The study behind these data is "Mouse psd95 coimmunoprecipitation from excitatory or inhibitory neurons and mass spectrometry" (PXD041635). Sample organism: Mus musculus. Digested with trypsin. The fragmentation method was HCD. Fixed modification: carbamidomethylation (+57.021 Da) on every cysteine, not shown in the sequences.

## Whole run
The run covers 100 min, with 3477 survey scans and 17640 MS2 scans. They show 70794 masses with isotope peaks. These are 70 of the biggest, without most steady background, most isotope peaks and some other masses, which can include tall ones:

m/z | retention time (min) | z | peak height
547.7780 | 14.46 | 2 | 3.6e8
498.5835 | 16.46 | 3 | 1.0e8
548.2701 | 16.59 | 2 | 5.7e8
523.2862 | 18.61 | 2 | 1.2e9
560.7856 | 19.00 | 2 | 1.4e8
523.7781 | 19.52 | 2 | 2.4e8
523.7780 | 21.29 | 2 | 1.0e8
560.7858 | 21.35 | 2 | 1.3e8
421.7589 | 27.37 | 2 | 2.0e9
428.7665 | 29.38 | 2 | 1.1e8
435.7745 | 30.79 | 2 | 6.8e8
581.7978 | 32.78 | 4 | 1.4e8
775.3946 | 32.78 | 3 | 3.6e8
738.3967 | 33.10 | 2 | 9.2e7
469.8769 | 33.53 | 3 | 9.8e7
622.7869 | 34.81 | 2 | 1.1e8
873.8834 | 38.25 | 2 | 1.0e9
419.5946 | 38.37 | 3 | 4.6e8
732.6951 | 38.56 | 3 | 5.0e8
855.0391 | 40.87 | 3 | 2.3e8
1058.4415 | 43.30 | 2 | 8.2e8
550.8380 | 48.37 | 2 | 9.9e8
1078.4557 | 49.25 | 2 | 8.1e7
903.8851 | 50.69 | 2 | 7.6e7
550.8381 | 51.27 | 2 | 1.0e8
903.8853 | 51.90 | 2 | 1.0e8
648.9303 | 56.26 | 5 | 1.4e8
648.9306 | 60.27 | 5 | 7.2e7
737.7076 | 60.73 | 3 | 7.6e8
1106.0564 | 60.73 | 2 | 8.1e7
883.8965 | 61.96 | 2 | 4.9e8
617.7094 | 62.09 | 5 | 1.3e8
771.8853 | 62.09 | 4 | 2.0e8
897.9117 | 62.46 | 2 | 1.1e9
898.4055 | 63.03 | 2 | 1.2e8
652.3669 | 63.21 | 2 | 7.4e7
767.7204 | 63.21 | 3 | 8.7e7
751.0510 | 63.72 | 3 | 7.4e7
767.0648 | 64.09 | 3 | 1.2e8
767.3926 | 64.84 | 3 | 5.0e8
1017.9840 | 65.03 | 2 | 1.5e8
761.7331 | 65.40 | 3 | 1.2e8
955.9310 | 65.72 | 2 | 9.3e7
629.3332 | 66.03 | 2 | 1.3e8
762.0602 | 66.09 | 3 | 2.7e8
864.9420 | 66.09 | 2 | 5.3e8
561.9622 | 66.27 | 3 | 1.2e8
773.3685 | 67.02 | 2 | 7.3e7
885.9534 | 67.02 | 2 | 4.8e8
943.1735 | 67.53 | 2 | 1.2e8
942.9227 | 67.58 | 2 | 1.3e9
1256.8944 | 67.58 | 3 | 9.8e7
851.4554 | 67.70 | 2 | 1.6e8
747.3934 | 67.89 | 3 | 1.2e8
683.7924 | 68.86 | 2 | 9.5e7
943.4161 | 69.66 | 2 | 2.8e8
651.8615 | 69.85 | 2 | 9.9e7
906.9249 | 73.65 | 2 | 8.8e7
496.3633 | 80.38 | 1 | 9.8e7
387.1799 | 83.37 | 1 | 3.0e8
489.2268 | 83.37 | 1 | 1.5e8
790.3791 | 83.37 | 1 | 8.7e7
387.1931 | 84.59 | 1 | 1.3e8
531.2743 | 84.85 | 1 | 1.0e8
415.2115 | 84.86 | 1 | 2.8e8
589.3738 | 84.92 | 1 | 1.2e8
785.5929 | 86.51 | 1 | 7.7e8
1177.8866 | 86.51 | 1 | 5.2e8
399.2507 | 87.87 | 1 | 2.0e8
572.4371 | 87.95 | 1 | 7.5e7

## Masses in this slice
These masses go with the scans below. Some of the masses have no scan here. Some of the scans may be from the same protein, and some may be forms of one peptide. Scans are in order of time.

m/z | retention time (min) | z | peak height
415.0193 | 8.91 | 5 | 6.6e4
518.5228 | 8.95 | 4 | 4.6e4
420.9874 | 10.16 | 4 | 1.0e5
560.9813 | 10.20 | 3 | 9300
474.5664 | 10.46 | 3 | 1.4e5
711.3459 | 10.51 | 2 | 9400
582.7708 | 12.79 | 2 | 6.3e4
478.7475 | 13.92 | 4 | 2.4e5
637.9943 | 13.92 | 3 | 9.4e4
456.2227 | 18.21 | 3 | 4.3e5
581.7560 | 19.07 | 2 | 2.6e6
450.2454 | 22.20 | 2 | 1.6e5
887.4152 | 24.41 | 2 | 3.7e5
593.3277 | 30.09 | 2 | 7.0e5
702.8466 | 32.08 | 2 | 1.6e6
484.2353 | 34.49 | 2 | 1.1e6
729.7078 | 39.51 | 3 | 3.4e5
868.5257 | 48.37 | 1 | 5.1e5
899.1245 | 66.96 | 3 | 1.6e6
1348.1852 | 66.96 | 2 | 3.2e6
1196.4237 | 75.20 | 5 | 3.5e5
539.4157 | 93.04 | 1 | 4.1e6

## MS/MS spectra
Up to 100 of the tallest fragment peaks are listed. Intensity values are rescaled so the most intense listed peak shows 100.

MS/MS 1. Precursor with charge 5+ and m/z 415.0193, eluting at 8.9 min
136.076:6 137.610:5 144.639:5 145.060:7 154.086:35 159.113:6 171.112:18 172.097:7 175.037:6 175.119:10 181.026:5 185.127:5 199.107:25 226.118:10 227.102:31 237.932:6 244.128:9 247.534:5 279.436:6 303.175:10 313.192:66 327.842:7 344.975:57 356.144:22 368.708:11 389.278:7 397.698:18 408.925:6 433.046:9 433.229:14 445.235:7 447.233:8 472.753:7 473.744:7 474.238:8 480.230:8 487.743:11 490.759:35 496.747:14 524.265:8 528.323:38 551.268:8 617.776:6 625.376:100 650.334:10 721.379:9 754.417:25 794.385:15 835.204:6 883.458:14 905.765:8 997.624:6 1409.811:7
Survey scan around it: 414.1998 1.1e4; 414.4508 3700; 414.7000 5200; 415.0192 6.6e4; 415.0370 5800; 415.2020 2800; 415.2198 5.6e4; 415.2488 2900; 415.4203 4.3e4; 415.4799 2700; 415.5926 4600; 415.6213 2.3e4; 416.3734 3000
Best candidate: VGSVAHRGEPTPEEPPKQR (0.99)
Fragment assignments: 145.060 = GS internal, 171.112 = VA internal, 175.119 = y1, 199.107 = PT internal, 226.118 = b3-H2O, 227.102 = EP internal, 244.128 = b3, 303.175 = y2, 313.192 = y5++, 356.144 = PEE internal, 368.708 = y6-H2O++, 433.229 = y7-H2O++, 447.233 = b9++, 480.230 = HRGE internal, 490.759 = y8++, 528.323 = y4, 625.376 = y5, 754.417 = y6, 883.458 = y7

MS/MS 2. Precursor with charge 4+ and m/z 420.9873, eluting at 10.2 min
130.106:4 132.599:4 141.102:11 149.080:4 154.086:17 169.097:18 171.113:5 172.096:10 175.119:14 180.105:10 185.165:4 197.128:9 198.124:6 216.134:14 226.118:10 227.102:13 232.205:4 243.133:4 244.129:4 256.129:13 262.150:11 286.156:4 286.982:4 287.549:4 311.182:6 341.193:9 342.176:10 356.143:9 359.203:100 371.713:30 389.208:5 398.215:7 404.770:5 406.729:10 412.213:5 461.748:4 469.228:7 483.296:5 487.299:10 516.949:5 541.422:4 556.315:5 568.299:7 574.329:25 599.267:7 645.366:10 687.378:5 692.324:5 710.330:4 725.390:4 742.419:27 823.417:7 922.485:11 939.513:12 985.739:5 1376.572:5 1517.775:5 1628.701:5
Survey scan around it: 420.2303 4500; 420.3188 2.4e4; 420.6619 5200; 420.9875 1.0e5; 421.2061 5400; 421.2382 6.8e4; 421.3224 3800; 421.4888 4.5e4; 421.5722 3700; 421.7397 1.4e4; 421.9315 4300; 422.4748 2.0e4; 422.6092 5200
Best candidate: KDKPEEIVPASKPSR (0.99)
Fragment assignments: 141.102 = PA-CO internal, 169.097 = PA internal, 175.119 = y1, 180.105 = y3++, 197.128 = VP internal, 216.134 = a2, 226.118 = b2-H2O, 227.102 = b2-NH3, 243.133 = EI internal, 244.129 = b2, 256.129 = PAS internal, 262.150 = y2, 341.193 = y3-H2O, 342.176 = y3-NH3, 356.143 = PEE internal, 359.203 = y3, 371.713 = y7++, 412.213 = b7-NH3++, 461.748 = b8-NH3++, 469.228 = PEEI internal, 487.299 = y4, 556.315 = y5-H2O, 568.299 = PEEIV internal, 574.329 = y5, 645.366 = y6, 710.330 = b6-NH3, 725.390 = y7-NH3, 742.419 = y7, 823.417 = b7-NH3, 922.485 = b8-NH3, 939.513 = b8

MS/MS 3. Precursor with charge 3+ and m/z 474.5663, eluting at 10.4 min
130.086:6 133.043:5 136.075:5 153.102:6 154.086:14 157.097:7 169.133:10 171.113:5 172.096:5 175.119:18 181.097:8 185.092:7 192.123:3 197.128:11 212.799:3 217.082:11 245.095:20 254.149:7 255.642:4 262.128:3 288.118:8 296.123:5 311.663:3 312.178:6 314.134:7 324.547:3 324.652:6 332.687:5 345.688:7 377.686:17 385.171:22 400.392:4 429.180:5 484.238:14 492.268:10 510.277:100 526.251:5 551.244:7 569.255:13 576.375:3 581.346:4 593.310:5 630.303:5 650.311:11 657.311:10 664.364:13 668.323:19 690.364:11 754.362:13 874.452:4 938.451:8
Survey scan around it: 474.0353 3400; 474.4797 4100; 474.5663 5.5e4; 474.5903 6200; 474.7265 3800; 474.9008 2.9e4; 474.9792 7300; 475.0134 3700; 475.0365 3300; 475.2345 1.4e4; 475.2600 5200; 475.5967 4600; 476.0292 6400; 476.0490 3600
Best candidate: VPSEAPSPM(ox)PTHR (0.99)
Fragment assignments: 157.097 = PS-CO internal, 169.133 = a2, 175.119 = y1, 185.092 = PS internal, 197.128 = b2, 217.082 = SE internal, 245.095 = PM(ox) internal, 255.642 = y4++, 288.118 = SEA internal, 296.123 = PSE-H2O internal, 312.178 = y2, 314.134 = PSE internal, 345.688 = y6-CH4SO++, 377.686 = y6++, 385.171 = PSEA internal, 429.180 = PSPM(ox) internal, 484.238 = b5, 492.268 = y4-H2O, 510.277 = y4, 569.255 = PSEAPS internal, 593.310 = y5-CH4SO, 650.311 = b7-H2O, 657.311 = y5, 668.323 = b7, 690.364 = y6-CH4SO, 754.362 = y6, 874.452 = y8-CH4SO, 938.451 = y8

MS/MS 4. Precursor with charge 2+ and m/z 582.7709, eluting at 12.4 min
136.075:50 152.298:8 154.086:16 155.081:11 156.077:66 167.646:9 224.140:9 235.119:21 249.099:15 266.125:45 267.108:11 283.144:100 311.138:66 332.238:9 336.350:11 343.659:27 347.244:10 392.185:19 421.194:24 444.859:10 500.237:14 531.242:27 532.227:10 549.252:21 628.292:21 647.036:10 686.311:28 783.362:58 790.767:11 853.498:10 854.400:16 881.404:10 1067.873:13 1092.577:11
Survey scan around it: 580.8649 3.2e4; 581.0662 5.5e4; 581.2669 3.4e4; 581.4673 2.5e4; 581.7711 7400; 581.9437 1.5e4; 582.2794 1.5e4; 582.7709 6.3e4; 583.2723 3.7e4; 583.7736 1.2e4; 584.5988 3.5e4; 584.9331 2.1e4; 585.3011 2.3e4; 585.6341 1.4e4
Best candidate: unidentified

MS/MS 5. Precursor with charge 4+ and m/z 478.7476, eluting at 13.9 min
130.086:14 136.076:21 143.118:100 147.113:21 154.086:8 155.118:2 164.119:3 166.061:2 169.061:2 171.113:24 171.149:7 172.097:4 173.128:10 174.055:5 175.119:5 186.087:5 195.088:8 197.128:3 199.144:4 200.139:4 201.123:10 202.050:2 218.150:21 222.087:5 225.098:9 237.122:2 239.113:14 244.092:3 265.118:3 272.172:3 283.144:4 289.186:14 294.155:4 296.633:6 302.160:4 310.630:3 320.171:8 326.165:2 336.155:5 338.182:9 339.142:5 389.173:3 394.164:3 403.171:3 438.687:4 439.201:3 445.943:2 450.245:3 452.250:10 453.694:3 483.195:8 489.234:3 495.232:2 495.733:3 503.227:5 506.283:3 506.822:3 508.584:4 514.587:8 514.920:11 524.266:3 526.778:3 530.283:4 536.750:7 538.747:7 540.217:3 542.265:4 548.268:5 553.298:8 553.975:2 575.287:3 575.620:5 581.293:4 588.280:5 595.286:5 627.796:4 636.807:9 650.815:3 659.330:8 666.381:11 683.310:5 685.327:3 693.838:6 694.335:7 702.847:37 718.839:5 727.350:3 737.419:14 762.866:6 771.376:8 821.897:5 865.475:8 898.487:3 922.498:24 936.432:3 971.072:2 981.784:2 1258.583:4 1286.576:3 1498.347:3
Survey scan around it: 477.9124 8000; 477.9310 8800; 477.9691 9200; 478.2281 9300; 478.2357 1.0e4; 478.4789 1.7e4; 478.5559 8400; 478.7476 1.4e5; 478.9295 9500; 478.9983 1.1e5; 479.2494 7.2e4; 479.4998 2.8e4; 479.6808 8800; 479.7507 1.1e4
Best candidate: AVVTHSSGNHGQALTYAAK (0.99)
Fragment assignments: 130.086 = y1-NH3, 136.076 = imm Y, 143.118 = a2, 147.113 = y1, 171.113 = b2, 171.149 = VV-CO internal, 186.087 = GQ internal, 195.088 = HG internal, 199.144 = VV internal, 200.139 = y2-H2O, 201.123 = y2-NH3, 218.150 = y2, 225.098 = HS internal, 237.122 = TY-CO internal, 239.113 = TH internal, 265.118 = TY internal, 289.186 = y3, 320.171 = VTH-H2O internal, 336.155 = TYA internal, 338.182 = VTH internal, 452.250 = y4, 514.587 = y15+++, 514.920 = y15+++ M+1, 530.283 = y10++, 548.268 = y16+++, 553.298 = y5, 581.293 = y17+++, 588.280 = b12++, 650.815 = y13-NH3++, 659.330 = y13++, 666.381 = y6, 693.838 = y14-H2O++, 694.335 = y14-NH3++, 702.847 = y14++, 737.419 = y7, 762.866 = y15-NH3++, 771.376 = y15++, 821.897 = y16++, 865.475 = y8, 922.498 = y9

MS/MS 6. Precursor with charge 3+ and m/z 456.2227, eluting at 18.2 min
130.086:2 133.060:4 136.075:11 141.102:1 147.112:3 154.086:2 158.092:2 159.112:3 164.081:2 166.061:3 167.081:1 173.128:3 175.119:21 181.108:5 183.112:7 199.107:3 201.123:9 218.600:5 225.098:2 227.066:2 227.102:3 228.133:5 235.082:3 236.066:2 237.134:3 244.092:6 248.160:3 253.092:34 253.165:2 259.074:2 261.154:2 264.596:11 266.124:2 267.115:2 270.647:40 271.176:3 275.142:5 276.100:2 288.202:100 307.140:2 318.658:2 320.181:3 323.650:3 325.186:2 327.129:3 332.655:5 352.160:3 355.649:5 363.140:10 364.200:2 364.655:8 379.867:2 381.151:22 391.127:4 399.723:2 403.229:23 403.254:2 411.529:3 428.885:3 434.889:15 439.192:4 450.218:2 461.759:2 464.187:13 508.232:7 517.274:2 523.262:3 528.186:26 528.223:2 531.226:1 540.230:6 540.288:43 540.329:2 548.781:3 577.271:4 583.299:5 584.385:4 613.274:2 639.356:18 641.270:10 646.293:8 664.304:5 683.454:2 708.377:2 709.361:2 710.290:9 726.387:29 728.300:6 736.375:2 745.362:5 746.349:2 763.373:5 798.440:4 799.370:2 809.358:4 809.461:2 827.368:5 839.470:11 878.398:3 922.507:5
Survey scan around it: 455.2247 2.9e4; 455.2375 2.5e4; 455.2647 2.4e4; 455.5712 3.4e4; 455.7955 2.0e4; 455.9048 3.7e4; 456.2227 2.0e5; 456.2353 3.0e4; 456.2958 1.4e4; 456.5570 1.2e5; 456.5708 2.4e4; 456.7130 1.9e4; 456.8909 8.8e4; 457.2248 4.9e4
Best candidate: HDQM(ox)LSVHDIR (0.99)
Fragment assignments: 158.092 = y1-NH3, 173.128 = LS-CO internal, 175.119 = y1, 183.112 = LS-H2O internal, 201.123 = LS internal, 225.098 = a2, 235.082 = b2-H2O, 237.134 = VH internal, 244.092 = DQ internal, 253.092 = b2, 264.596 = b4++, 270.647 = y4++, 271.176 = y2-NH3, 276.100 = QM(ox) internal, 288.202 = y2, 320.181 = y5++, 352.160 = VHD internal, 355.649 = b6-H2O++, 363.140 = b3-H2O, 364.655 = b6++, 381.151 = b3, 391.127 = DQM(ox) internal, 403.229 = y3, 434.889 = prec-CH4SO+++, 439.192 = SVHD internal, 450.218 = prec-H2O+++, 464.187 = b4-CH4SO, 523.262 = y4-NH3, 528.186 = b4, 531.226 = b9-H2O++, 540.230 = b9++, 540.288 = y4, 548.781 = y9-H2O++, 577.271 = b5-CH4SO, 613.274 = a5, 639.356 = y5, 641.270 = b5, 664.304 = b6-CH4SO, 708.377 = y6-H2O, 709.361 = y6-NH3, 710.290 = b6-H2O, 726.387 = y6, 728.300 = b6, 763.373 = b7-CH4SO, 799.370 = a7, 809.358 = b7-H2O, 827.368 = b7, 839.470 = y7, 922.507 = y8-CH4SO

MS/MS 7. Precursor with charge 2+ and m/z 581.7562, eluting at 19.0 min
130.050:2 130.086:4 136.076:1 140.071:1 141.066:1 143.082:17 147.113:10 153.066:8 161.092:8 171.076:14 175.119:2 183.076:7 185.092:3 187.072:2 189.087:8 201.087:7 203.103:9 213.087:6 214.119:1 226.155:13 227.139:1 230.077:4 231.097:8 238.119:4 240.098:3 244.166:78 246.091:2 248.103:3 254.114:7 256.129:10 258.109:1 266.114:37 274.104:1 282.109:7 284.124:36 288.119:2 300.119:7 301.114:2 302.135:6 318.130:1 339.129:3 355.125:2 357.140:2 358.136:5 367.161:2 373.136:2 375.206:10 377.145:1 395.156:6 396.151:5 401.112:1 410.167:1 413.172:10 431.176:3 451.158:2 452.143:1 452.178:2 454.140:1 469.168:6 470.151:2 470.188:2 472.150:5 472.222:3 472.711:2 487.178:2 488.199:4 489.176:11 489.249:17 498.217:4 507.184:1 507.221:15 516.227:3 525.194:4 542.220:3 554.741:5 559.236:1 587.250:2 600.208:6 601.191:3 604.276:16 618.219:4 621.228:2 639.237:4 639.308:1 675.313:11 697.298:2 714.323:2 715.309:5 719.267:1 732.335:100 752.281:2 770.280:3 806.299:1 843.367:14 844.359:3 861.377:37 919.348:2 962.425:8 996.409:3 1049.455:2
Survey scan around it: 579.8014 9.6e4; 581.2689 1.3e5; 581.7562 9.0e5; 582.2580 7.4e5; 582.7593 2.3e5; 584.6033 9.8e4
Best candidate: unidentified

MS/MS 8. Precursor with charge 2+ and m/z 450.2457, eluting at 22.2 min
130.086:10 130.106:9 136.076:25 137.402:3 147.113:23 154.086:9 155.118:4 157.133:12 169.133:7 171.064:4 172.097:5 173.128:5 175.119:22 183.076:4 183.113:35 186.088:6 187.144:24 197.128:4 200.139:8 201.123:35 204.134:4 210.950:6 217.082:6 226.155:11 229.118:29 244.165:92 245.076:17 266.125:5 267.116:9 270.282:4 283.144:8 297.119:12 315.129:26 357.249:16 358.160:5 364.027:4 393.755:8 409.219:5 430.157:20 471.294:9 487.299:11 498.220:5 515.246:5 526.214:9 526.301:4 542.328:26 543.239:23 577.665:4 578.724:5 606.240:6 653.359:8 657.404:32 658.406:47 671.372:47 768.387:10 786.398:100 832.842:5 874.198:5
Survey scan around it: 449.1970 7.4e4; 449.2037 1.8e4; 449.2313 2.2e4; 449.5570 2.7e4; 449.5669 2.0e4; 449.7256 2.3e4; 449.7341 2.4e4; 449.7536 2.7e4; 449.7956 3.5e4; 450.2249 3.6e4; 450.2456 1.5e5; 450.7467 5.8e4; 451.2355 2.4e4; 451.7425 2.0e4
Best candidate: LDEANLPK (0.99)
Fragment assignments: 130.086 = y1-NH3, 147.113 = y1, 186.088 = AN internal, 201.123 = a2, 217.082 = DE-CO internal, 226.155 = y2-H2O, 229.118 = b2, 244.165 = y2, 245.076 = DE internal, 297.119 = EAN-H2O internal, 315.129 = EAN internal, 357.249 = y3, 358.160 = b3, 430.157 = DEAN internal, 471.294 = y4, 515.246 = a5, 526.214 = b5-NH3, 542.328 = y5, 543.239 = b5, 653.359 = y6-H2O, 671.372 = y6, 768.387 = y7-H2O, 786.398 = y7

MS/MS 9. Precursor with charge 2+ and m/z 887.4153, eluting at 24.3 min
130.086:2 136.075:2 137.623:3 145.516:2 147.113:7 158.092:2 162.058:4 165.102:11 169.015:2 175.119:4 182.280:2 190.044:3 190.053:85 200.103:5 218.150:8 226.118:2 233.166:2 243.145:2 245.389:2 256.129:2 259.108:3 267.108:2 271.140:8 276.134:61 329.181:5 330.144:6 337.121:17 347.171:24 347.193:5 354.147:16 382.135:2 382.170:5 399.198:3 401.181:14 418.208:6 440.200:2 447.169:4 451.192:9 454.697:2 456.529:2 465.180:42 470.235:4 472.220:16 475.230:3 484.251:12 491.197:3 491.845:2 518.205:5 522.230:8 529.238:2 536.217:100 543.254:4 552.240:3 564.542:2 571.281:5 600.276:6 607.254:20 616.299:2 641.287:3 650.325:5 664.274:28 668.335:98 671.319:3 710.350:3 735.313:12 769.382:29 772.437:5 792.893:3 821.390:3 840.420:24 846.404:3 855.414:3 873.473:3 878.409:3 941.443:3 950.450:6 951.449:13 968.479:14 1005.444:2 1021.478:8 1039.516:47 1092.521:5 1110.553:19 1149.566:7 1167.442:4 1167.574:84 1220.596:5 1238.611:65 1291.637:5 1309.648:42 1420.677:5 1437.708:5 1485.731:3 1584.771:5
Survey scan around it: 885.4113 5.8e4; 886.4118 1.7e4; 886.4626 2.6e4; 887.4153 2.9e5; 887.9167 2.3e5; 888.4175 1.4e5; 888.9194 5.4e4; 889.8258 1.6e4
Best candidate: (ac)-M(ox)FQAAGAAQATPSHEAK (0.99)
Fragment assignments: 130.086 = y1-NH3, 147.113 = y1, 162.058 = a1, 190.053 = b1, 200.103 = QA internal, 218.150 = y2, 267.108 = HE internal, 271.140 = QAA internal, 276.134 = FQ internal, 329.181 = y3-H2O, 337.121 = b2, 347.171 = FQA internal, 347.193 = y3, 401.181 = b3-CH4SO, 418.208 = FQAA internal, 447.169 = b3-H2O, 451.192 = PSHE internal, 465.180 = b3, 472.220 = b4-CH4SO, 484.251 = y4, 518.205 = b4-H2O, 522.230 = PSHEA internal, 536.217 = b4, 543.254 = b5-CH4SO, 571.281 = y5, 600.276 = b6-CH4SO, 607.254 = b5, 650.325 = y6-H2O, 664.274 = b6, 668.335 = y6, 671.319 = b7-CH4SO, 710.350 = y15-H2O++, 735.313 = b7, 769.382 = y7, 792.893 = y16++, 840.420 = y8, 855.414 = prec-CH4SO++, 878.409 = prec-H2O++, 941.443 = b10-CH4SO, 951.449 = y9-NH3, 968.479 = y9, 1005.444 = b10, 1039.516 = y10, 1110.553 = y11, 1149.566 = y12-H2O, 1167.574 = y12, 1220.596 = y13-H2O, 1238.611 = y13, 1291.637 = y14-H2O, 1309.648 = y14, 1420.677 = y15-NH3, 1437.708 = y15, 1584.771 = y16

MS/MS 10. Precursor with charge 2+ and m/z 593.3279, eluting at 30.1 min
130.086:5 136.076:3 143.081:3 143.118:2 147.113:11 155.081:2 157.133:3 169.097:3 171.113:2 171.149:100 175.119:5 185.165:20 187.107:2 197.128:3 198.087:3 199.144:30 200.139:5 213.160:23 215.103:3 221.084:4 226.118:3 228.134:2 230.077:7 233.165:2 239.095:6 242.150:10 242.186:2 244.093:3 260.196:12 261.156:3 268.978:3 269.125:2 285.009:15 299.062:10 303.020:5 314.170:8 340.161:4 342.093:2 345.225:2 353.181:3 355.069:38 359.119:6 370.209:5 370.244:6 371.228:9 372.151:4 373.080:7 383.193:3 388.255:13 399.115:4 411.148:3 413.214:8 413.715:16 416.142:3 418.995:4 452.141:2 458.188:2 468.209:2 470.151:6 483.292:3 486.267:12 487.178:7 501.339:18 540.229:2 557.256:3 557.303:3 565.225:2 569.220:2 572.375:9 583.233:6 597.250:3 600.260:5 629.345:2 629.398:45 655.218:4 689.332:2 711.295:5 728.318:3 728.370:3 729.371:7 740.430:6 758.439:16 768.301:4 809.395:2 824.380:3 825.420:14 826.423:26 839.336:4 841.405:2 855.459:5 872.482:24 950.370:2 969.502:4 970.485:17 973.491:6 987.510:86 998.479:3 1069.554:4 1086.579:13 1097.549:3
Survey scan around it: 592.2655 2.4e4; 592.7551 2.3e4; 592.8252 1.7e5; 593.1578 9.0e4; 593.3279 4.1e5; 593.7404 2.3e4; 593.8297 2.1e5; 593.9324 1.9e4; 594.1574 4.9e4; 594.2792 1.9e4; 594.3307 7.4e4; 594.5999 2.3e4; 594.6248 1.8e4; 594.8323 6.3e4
Best candidate: VVDNEGALQLK (0.99)
Fragment assignments: 130.086 = y1-NH3, 147.113 = y1, 171.149 = a2, 187.107 = VD-CO internal, 199.144 = b2, 215.103 = VD internal, 230.077 = DN internal, 242.150 = LQ internal, 242.186 = y2-H2O, 244.093 = NE internal, 260.196 = y2, 314.170 = b3, 359.119 = DNE internal, 370.209 = GALQ internal, 370.244 = y3-H2O, 371.228 = y3-NH3, 372.151 = NEGA internal, 388.255 = y3, 416.142 = DNEG internal, 458.188 = VDNE internal, 501.339 = y4, 540.229 = b5-NH3, 557.256 = b5, 572.375 = y5, 597.250 = b6-NH3, 629.398 = y6, 740.430 = y7-H2O, 758.439 = y7, 855.459 = y8-NH3, 872.482 = y8, 969.502 = y9-H2O, 970.485 = y9-NH3, 987.510 = y9, 1069.554 = y10-NH3, 1086.579 = y10

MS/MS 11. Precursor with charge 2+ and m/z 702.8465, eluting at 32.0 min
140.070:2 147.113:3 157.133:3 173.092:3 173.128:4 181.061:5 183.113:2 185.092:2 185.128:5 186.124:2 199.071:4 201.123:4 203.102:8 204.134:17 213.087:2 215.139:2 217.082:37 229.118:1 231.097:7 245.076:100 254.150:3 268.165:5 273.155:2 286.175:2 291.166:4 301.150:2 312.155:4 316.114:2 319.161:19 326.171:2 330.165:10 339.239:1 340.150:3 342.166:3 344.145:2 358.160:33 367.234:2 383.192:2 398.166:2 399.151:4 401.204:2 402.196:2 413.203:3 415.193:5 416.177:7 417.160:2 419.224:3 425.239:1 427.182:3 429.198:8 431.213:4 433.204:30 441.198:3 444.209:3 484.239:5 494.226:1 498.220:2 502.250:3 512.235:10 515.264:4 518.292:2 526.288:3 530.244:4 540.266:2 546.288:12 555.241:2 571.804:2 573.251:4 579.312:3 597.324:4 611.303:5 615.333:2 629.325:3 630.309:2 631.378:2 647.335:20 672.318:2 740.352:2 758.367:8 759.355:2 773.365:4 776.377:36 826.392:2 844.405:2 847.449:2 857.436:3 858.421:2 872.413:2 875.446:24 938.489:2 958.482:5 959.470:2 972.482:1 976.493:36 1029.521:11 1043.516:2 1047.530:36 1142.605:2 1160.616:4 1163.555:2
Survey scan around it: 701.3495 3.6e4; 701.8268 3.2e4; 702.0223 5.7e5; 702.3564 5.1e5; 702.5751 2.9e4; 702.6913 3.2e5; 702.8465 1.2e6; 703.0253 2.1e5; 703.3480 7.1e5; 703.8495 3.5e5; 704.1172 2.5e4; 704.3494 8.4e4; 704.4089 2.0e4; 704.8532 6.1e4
Best candidate: DEIATVETINN(deam)GK (0.99)
Fragment assignments: 147.113 = y1, 157.133 = IA-CO internal, 173.092 = AT internal, 173.128 = TV-CO internal, 183.113 = TV-H2O internal, 185.128 = IA internal, 186.124 = y2-H2O, 201.123 = TV internal, 203.102 = ET-CO internal, 204.134 = y2, 213.087 = ET-H2O internal, 215.139 = TI internal, 217.082 = a2, 229.118 = VE internal, 231.097 = ET internal, 245.076 = b2, 268.165 = IAT-H2O internal, 286.175 = IAT internal, 301.150 = y3-H2O, 319.161 = y3, 330.165 = a3, 340.150 = b3-H2O, 358.160 = b3, 401.204 = a4, 415.193 = y4-H2O, 416.177 = y4-NH3, 429.198 = b4, 431.213 = TVET internal, 433.204 = y4, 444.209 = TINN(deam) internal, 502.250 = a5, 512.235 = b5-H2O, 515.264 = y10-H2O++, 530.244 = b5, 546.288 = y5, 571.804 = y11-H2O++, 611.303 = b6-H2O, 630.309 = y6-NH3, 647.335 = y6, 740.352 = b7-H2O, 759.355 = y7-NH3, 776.377 = y7, 857.436 = y8-H2O, 858.421 = y8-NH3, 875.446 = y8, 958.482 = y9-H2O, 959.470 = y9-NH3, 972.482 = b9, 976.493 = y9, 1029.521 = y10-H2O, 1047.530 = y10, 1142.605 = y11-H2O, 1160.616 = y11

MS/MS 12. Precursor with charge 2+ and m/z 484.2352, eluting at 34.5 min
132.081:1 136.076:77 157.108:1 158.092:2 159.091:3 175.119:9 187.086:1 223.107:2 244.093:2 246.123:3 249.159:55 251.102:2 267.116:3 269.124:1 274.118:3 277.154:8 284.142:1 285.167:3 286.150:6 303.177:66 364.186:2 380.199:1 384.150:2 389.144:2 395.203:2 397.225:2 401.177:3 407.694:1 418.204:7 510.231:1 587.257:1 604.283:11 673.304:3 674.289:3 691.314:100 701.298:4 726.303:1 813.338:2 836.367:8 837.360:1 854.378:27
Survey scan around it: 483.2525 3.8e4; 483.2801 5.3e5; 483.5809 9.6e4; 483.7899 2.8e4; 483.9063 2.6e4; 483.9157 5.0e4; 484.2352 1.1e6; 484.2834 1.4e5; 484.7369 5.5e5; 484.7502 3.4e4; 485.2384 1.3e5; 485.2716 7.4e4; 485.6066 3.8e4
Best candidate: LYSWDQR (0.99)
Fragment assignments: 136.076 = imm Y, 157.108 = y1-H2O, 158.092 = y1-NH3, 159.091 = imm W, 175.119 = y1, 223.107 = YS-CO internal, 244.093 = DQ internal, 246.123 = SW-CO internal, 249.159 = a2, 251.102 = YS internal, 274.118 = SW internal, 277.154 = b2, 285.167 = y2-H2O, 286.150 = y2-NH3, 303.177 = y2, 364.186 = b3, 389.144 = SWD internal, 401.177 = y3-NH3, 418.204 = y3, 587.257 = y4-NH3, 604.283 = y4, 673.304 = y5-H2O, 674.289 = y5-NH3, 691.314 = y5, 836.367 = y6-H2O, 854.378 = y6

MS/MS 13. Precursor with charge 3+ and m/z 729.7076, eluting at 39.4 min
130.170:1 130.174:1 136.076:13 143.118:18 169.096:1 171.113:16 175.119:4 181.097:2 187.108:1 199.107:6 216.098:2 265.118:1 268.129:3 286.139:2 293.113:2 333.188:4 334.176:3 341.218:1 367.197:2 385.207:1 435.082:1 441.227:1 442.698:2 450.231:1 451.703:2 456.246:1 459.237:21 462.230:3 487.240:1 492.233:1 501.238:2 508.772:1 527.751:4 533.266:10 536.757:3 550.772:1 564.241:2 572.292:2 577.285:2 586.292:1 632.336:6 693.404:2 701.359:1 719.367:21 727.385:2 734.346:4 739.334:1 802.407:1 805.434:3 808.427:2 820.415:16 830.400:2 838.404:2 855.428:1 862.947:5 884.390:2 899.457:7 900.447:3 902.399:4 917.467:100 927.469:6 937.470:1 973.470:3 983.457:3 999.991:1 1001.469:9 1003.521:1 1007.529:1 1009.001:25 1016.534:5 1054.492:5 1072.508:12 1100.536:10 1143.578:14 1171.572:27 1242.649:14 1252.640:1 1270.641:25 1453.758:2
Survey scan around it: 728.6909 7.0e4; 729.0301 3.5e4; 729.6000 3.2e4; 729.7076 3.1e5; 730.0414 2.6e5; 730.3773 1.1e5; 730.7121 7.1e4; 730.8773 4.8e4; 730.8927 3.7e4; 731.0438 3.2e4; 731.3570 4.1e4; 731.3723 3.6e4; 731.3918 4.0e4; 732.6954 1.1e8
Best candidate: AVYEDRPPGSVVPTSVAEASR (0.99)
Fragment assignments: 136.076 = imm Y, 143.118 = a2, 169.096 = SV-H2O internal, 171.113 = b2, 175.119 = y1, 181.097 = PT-H2O internal, 187.108 = SV internal, 199.107 = PT internal, 265.118 = YE-CO internal, 268.129 = PTS-H2O internal, 286.139 = PTS internal, 293.113 = YE internal, 333.188 = y3, 334.176 = b3, 385.207 = VPTS internal, 450.231 = y9-H2O++, 456.246 = PTSVA internal, 459.237 = y9++, 462.230 = y4, 508.772 = y10++, 527.751 = b10-H2O++, 533.266 = y5, 536.757 = b10++, 564.241 = YEDR internal, 577.285 = b11-H2O++, 586.292 = b11++, 632.336 = y6, 701.359 = y7-H2O, 719.367 = y7, 727.385 = y15++, 734.346 = b6, 802.407 = y8-H2O, 805.434 = y16++, 820.415 = y8, 862.947 = y17++, 899.457 = y9-H2O, 900.447 = y9-NH3, 917.467 = y9, 927.469 = y18++, 999.991 = y19-H2O++, 1009.001 = y19++, 1016.534 = y10, 1054.492 = b10-H2O, 1072.508 = b10, 1143.578 = a11, 1171.572 = b11, 1242.649 = a12, 1252.640 = b12-H2O, 1270.641 = b12, 1453.758 = y15

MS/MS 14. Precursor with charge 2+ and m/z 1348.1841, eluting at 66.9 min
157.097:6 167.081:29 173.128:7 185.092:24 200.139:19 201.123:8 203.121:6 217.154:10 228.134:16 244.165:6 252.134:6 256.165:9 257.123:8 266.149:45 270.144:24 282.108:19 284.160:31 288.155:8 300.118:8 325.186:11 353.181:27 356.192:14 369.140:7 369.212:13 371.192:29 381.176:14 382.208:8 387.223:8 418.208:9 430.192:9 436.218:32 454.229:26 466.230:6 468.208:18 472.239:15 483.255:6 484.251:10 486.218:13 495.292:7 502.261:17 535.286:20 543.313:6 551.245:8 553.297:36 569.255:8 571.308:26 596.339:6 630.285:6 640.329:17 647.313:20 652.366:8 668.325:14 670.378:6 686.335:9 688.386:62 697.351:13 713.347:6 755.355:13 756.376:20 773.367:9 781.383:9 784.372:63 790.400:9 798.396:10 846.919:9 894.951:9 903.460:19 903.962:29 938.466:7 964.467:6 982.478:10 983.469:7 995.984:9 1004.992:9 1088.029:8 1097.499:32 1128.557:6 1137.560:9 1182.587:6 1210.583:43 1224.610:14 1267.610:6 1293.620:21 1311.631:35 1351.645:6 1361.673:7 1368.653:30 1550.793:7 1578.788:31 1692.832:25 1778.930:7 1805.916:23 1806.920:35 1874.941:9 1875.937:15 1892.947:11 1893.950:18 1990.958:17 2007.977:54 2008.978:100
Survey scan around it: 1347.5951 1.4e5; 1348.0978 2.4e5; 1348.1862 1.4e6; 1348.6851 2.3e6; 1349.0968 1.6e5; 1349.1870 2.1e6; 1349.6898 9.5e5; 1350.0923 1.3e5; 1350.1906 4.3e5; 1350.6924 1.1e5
Best candidate: NLQQYHPTDITGPLNLSDPSVSTVV (0.99)
Fragment assignments: 157.097 = PS-CO internal, 167.081 = PS-H2O internal, 173.128 = LS-CO internal, 185.092 = PS internal, 200.139 = a2, 201.123 = LS internal, 217.154 = y2, 228.134 = b2, 257.123 = QQ internal, 266.149 = PSV-H2O internal, 270.144 = VST-H2O internal, 282.108 = SDP-H2O internal, 284.160 = PSV internal, 288.155 = VST internal, 300.118 = SDP internal, 325.186 = PLN internal, 356.192 = b3, 369.212 = ITGP internal, 371.192 = PSVS internal, 382.208 = GPLN internal, 387.223 = y4-H2O, 430.192 = NLSD internal, 472.239 = PSVST internal, 484.251 = b4, 571.308 = PSVSTV internal, 630.285 = b5-NH3, 640.329 = PLNLSD internal, 647.313 = b5, 670.378 = y7-H2O, 688.386 = y7, 756.376 = a6, 781.383 = b14-NH3++, 784.372 = b6, 846.919 = b15++, 894.951 = b16-NH3++, 903.460 = b16++, 903.962 = b16++ M+1, 938.466 = b17-NH3++, 964.467 = b8-H2O, 982.478 = b8, 995.984 = b18-NH3++, 1088.029 = b20-NH3++, 1097.499 = b9, 1137.560 = b21-NH3++, 1182.587 = a10, 1210.583 = b10, 1293.620 = b11-H2O, 1311.631 = b11, 1368.653 = b12, 1550.793 = a14, 1578.788 = b14, 1692.832 = b15, 1805.916 = b16, 1806.920 = b16 M+1, 1874.941 = b17-H2O, 1875.937 = b17-H2O M+1, 1892.947 = b17, 1893.950 = b17 M+1, 1990.958 = b18-NH3, 2007.977 = b18, 2008.978 = b18 M+1

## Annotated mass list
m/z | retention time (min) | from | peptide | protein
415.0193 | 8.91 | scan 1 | VGSVAHRGEPTPEEPPKQR | Tnfaip3
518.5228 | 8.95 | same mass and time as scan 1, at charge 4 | VGSVAHRGEPTPEEPPKQR | Tnfaip3
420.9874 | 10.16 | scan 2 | KDKPEEIVPASKPSR | Shank2
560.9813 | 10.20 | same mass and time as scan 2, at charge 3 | KDKPEEIVPASKPSR | Shank2
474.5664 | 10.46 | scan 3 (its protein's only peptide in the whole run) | VPSEAPSPM(ox)PTHR | Slc6a17 (rests on one peptide)
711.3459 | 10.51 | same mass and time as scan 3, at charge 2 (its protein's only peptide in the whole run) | VPSEAPSPM(ox)PTHR | Slc6a17 (rests on one peptide)
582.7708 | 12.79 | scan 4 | unlabelled | -
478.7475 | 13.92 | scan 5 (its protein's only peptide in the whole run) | AVVTHSSGNHGQALTYAAK | Srr (rests on one peptide)
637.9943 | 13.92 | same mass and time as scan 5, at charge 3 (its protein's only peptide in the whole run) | AVVTHSSGNHGQALTYAAK | Srr (rests on one peptide)
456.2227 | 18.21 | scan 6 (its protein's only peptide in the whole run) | HDQM(ox)LSVHDIR | Traf3 (rests on one peptide)
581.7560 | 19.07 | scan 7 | unlabelled | -
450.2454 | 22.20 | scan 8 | LDEANLPK | Tnfaip3
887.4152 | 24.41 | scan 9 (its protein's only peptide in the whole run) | (ac)-M(ox)FQAAGAAQATPSHEAK | Limd2 (rests on one peptide)
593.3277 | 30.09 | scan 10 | VVDNEGALQLK | Wdr13
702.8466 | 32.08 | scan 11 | DEIATVETINN(deam)GK | Aldh9a1
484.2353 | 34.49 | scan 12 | LYSWDQR | Rp2
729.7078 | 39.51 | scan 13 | AVYEDRPPGSVVPTSVAEASR | Wdr13
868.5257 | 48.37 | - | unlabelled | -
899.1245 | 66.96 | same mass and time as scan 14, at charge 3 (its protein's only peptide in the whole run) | NLQQYHPTDITGPLNLSDPSVSTVV | Grin1 (rests on one peptide)
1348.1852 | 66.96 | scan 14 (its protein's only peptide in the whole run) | NLQQYHPTDITGPLNLSDPSVSTVV | Grin1 (rests on one peptide)
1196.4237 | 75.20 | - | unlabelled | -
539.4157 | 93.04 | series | probably an ethoxylated polymer, one of a series 44.026 Da apart in neutral mass | -

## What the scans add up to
- Scans 1 and 8: 2 peptides of Tumor necrosis factor alpha-induced protein 3 (Tnfaip3, Q60769). These scans cover residues 330-337 and 728-746 of its 775 residues.
- Scans 10 and 13: 2 peptides of WD repeat-containing protein 13 (Wdr13, Q91V09). These scans cover residues 126-146 and 386-396 of its 485 residues.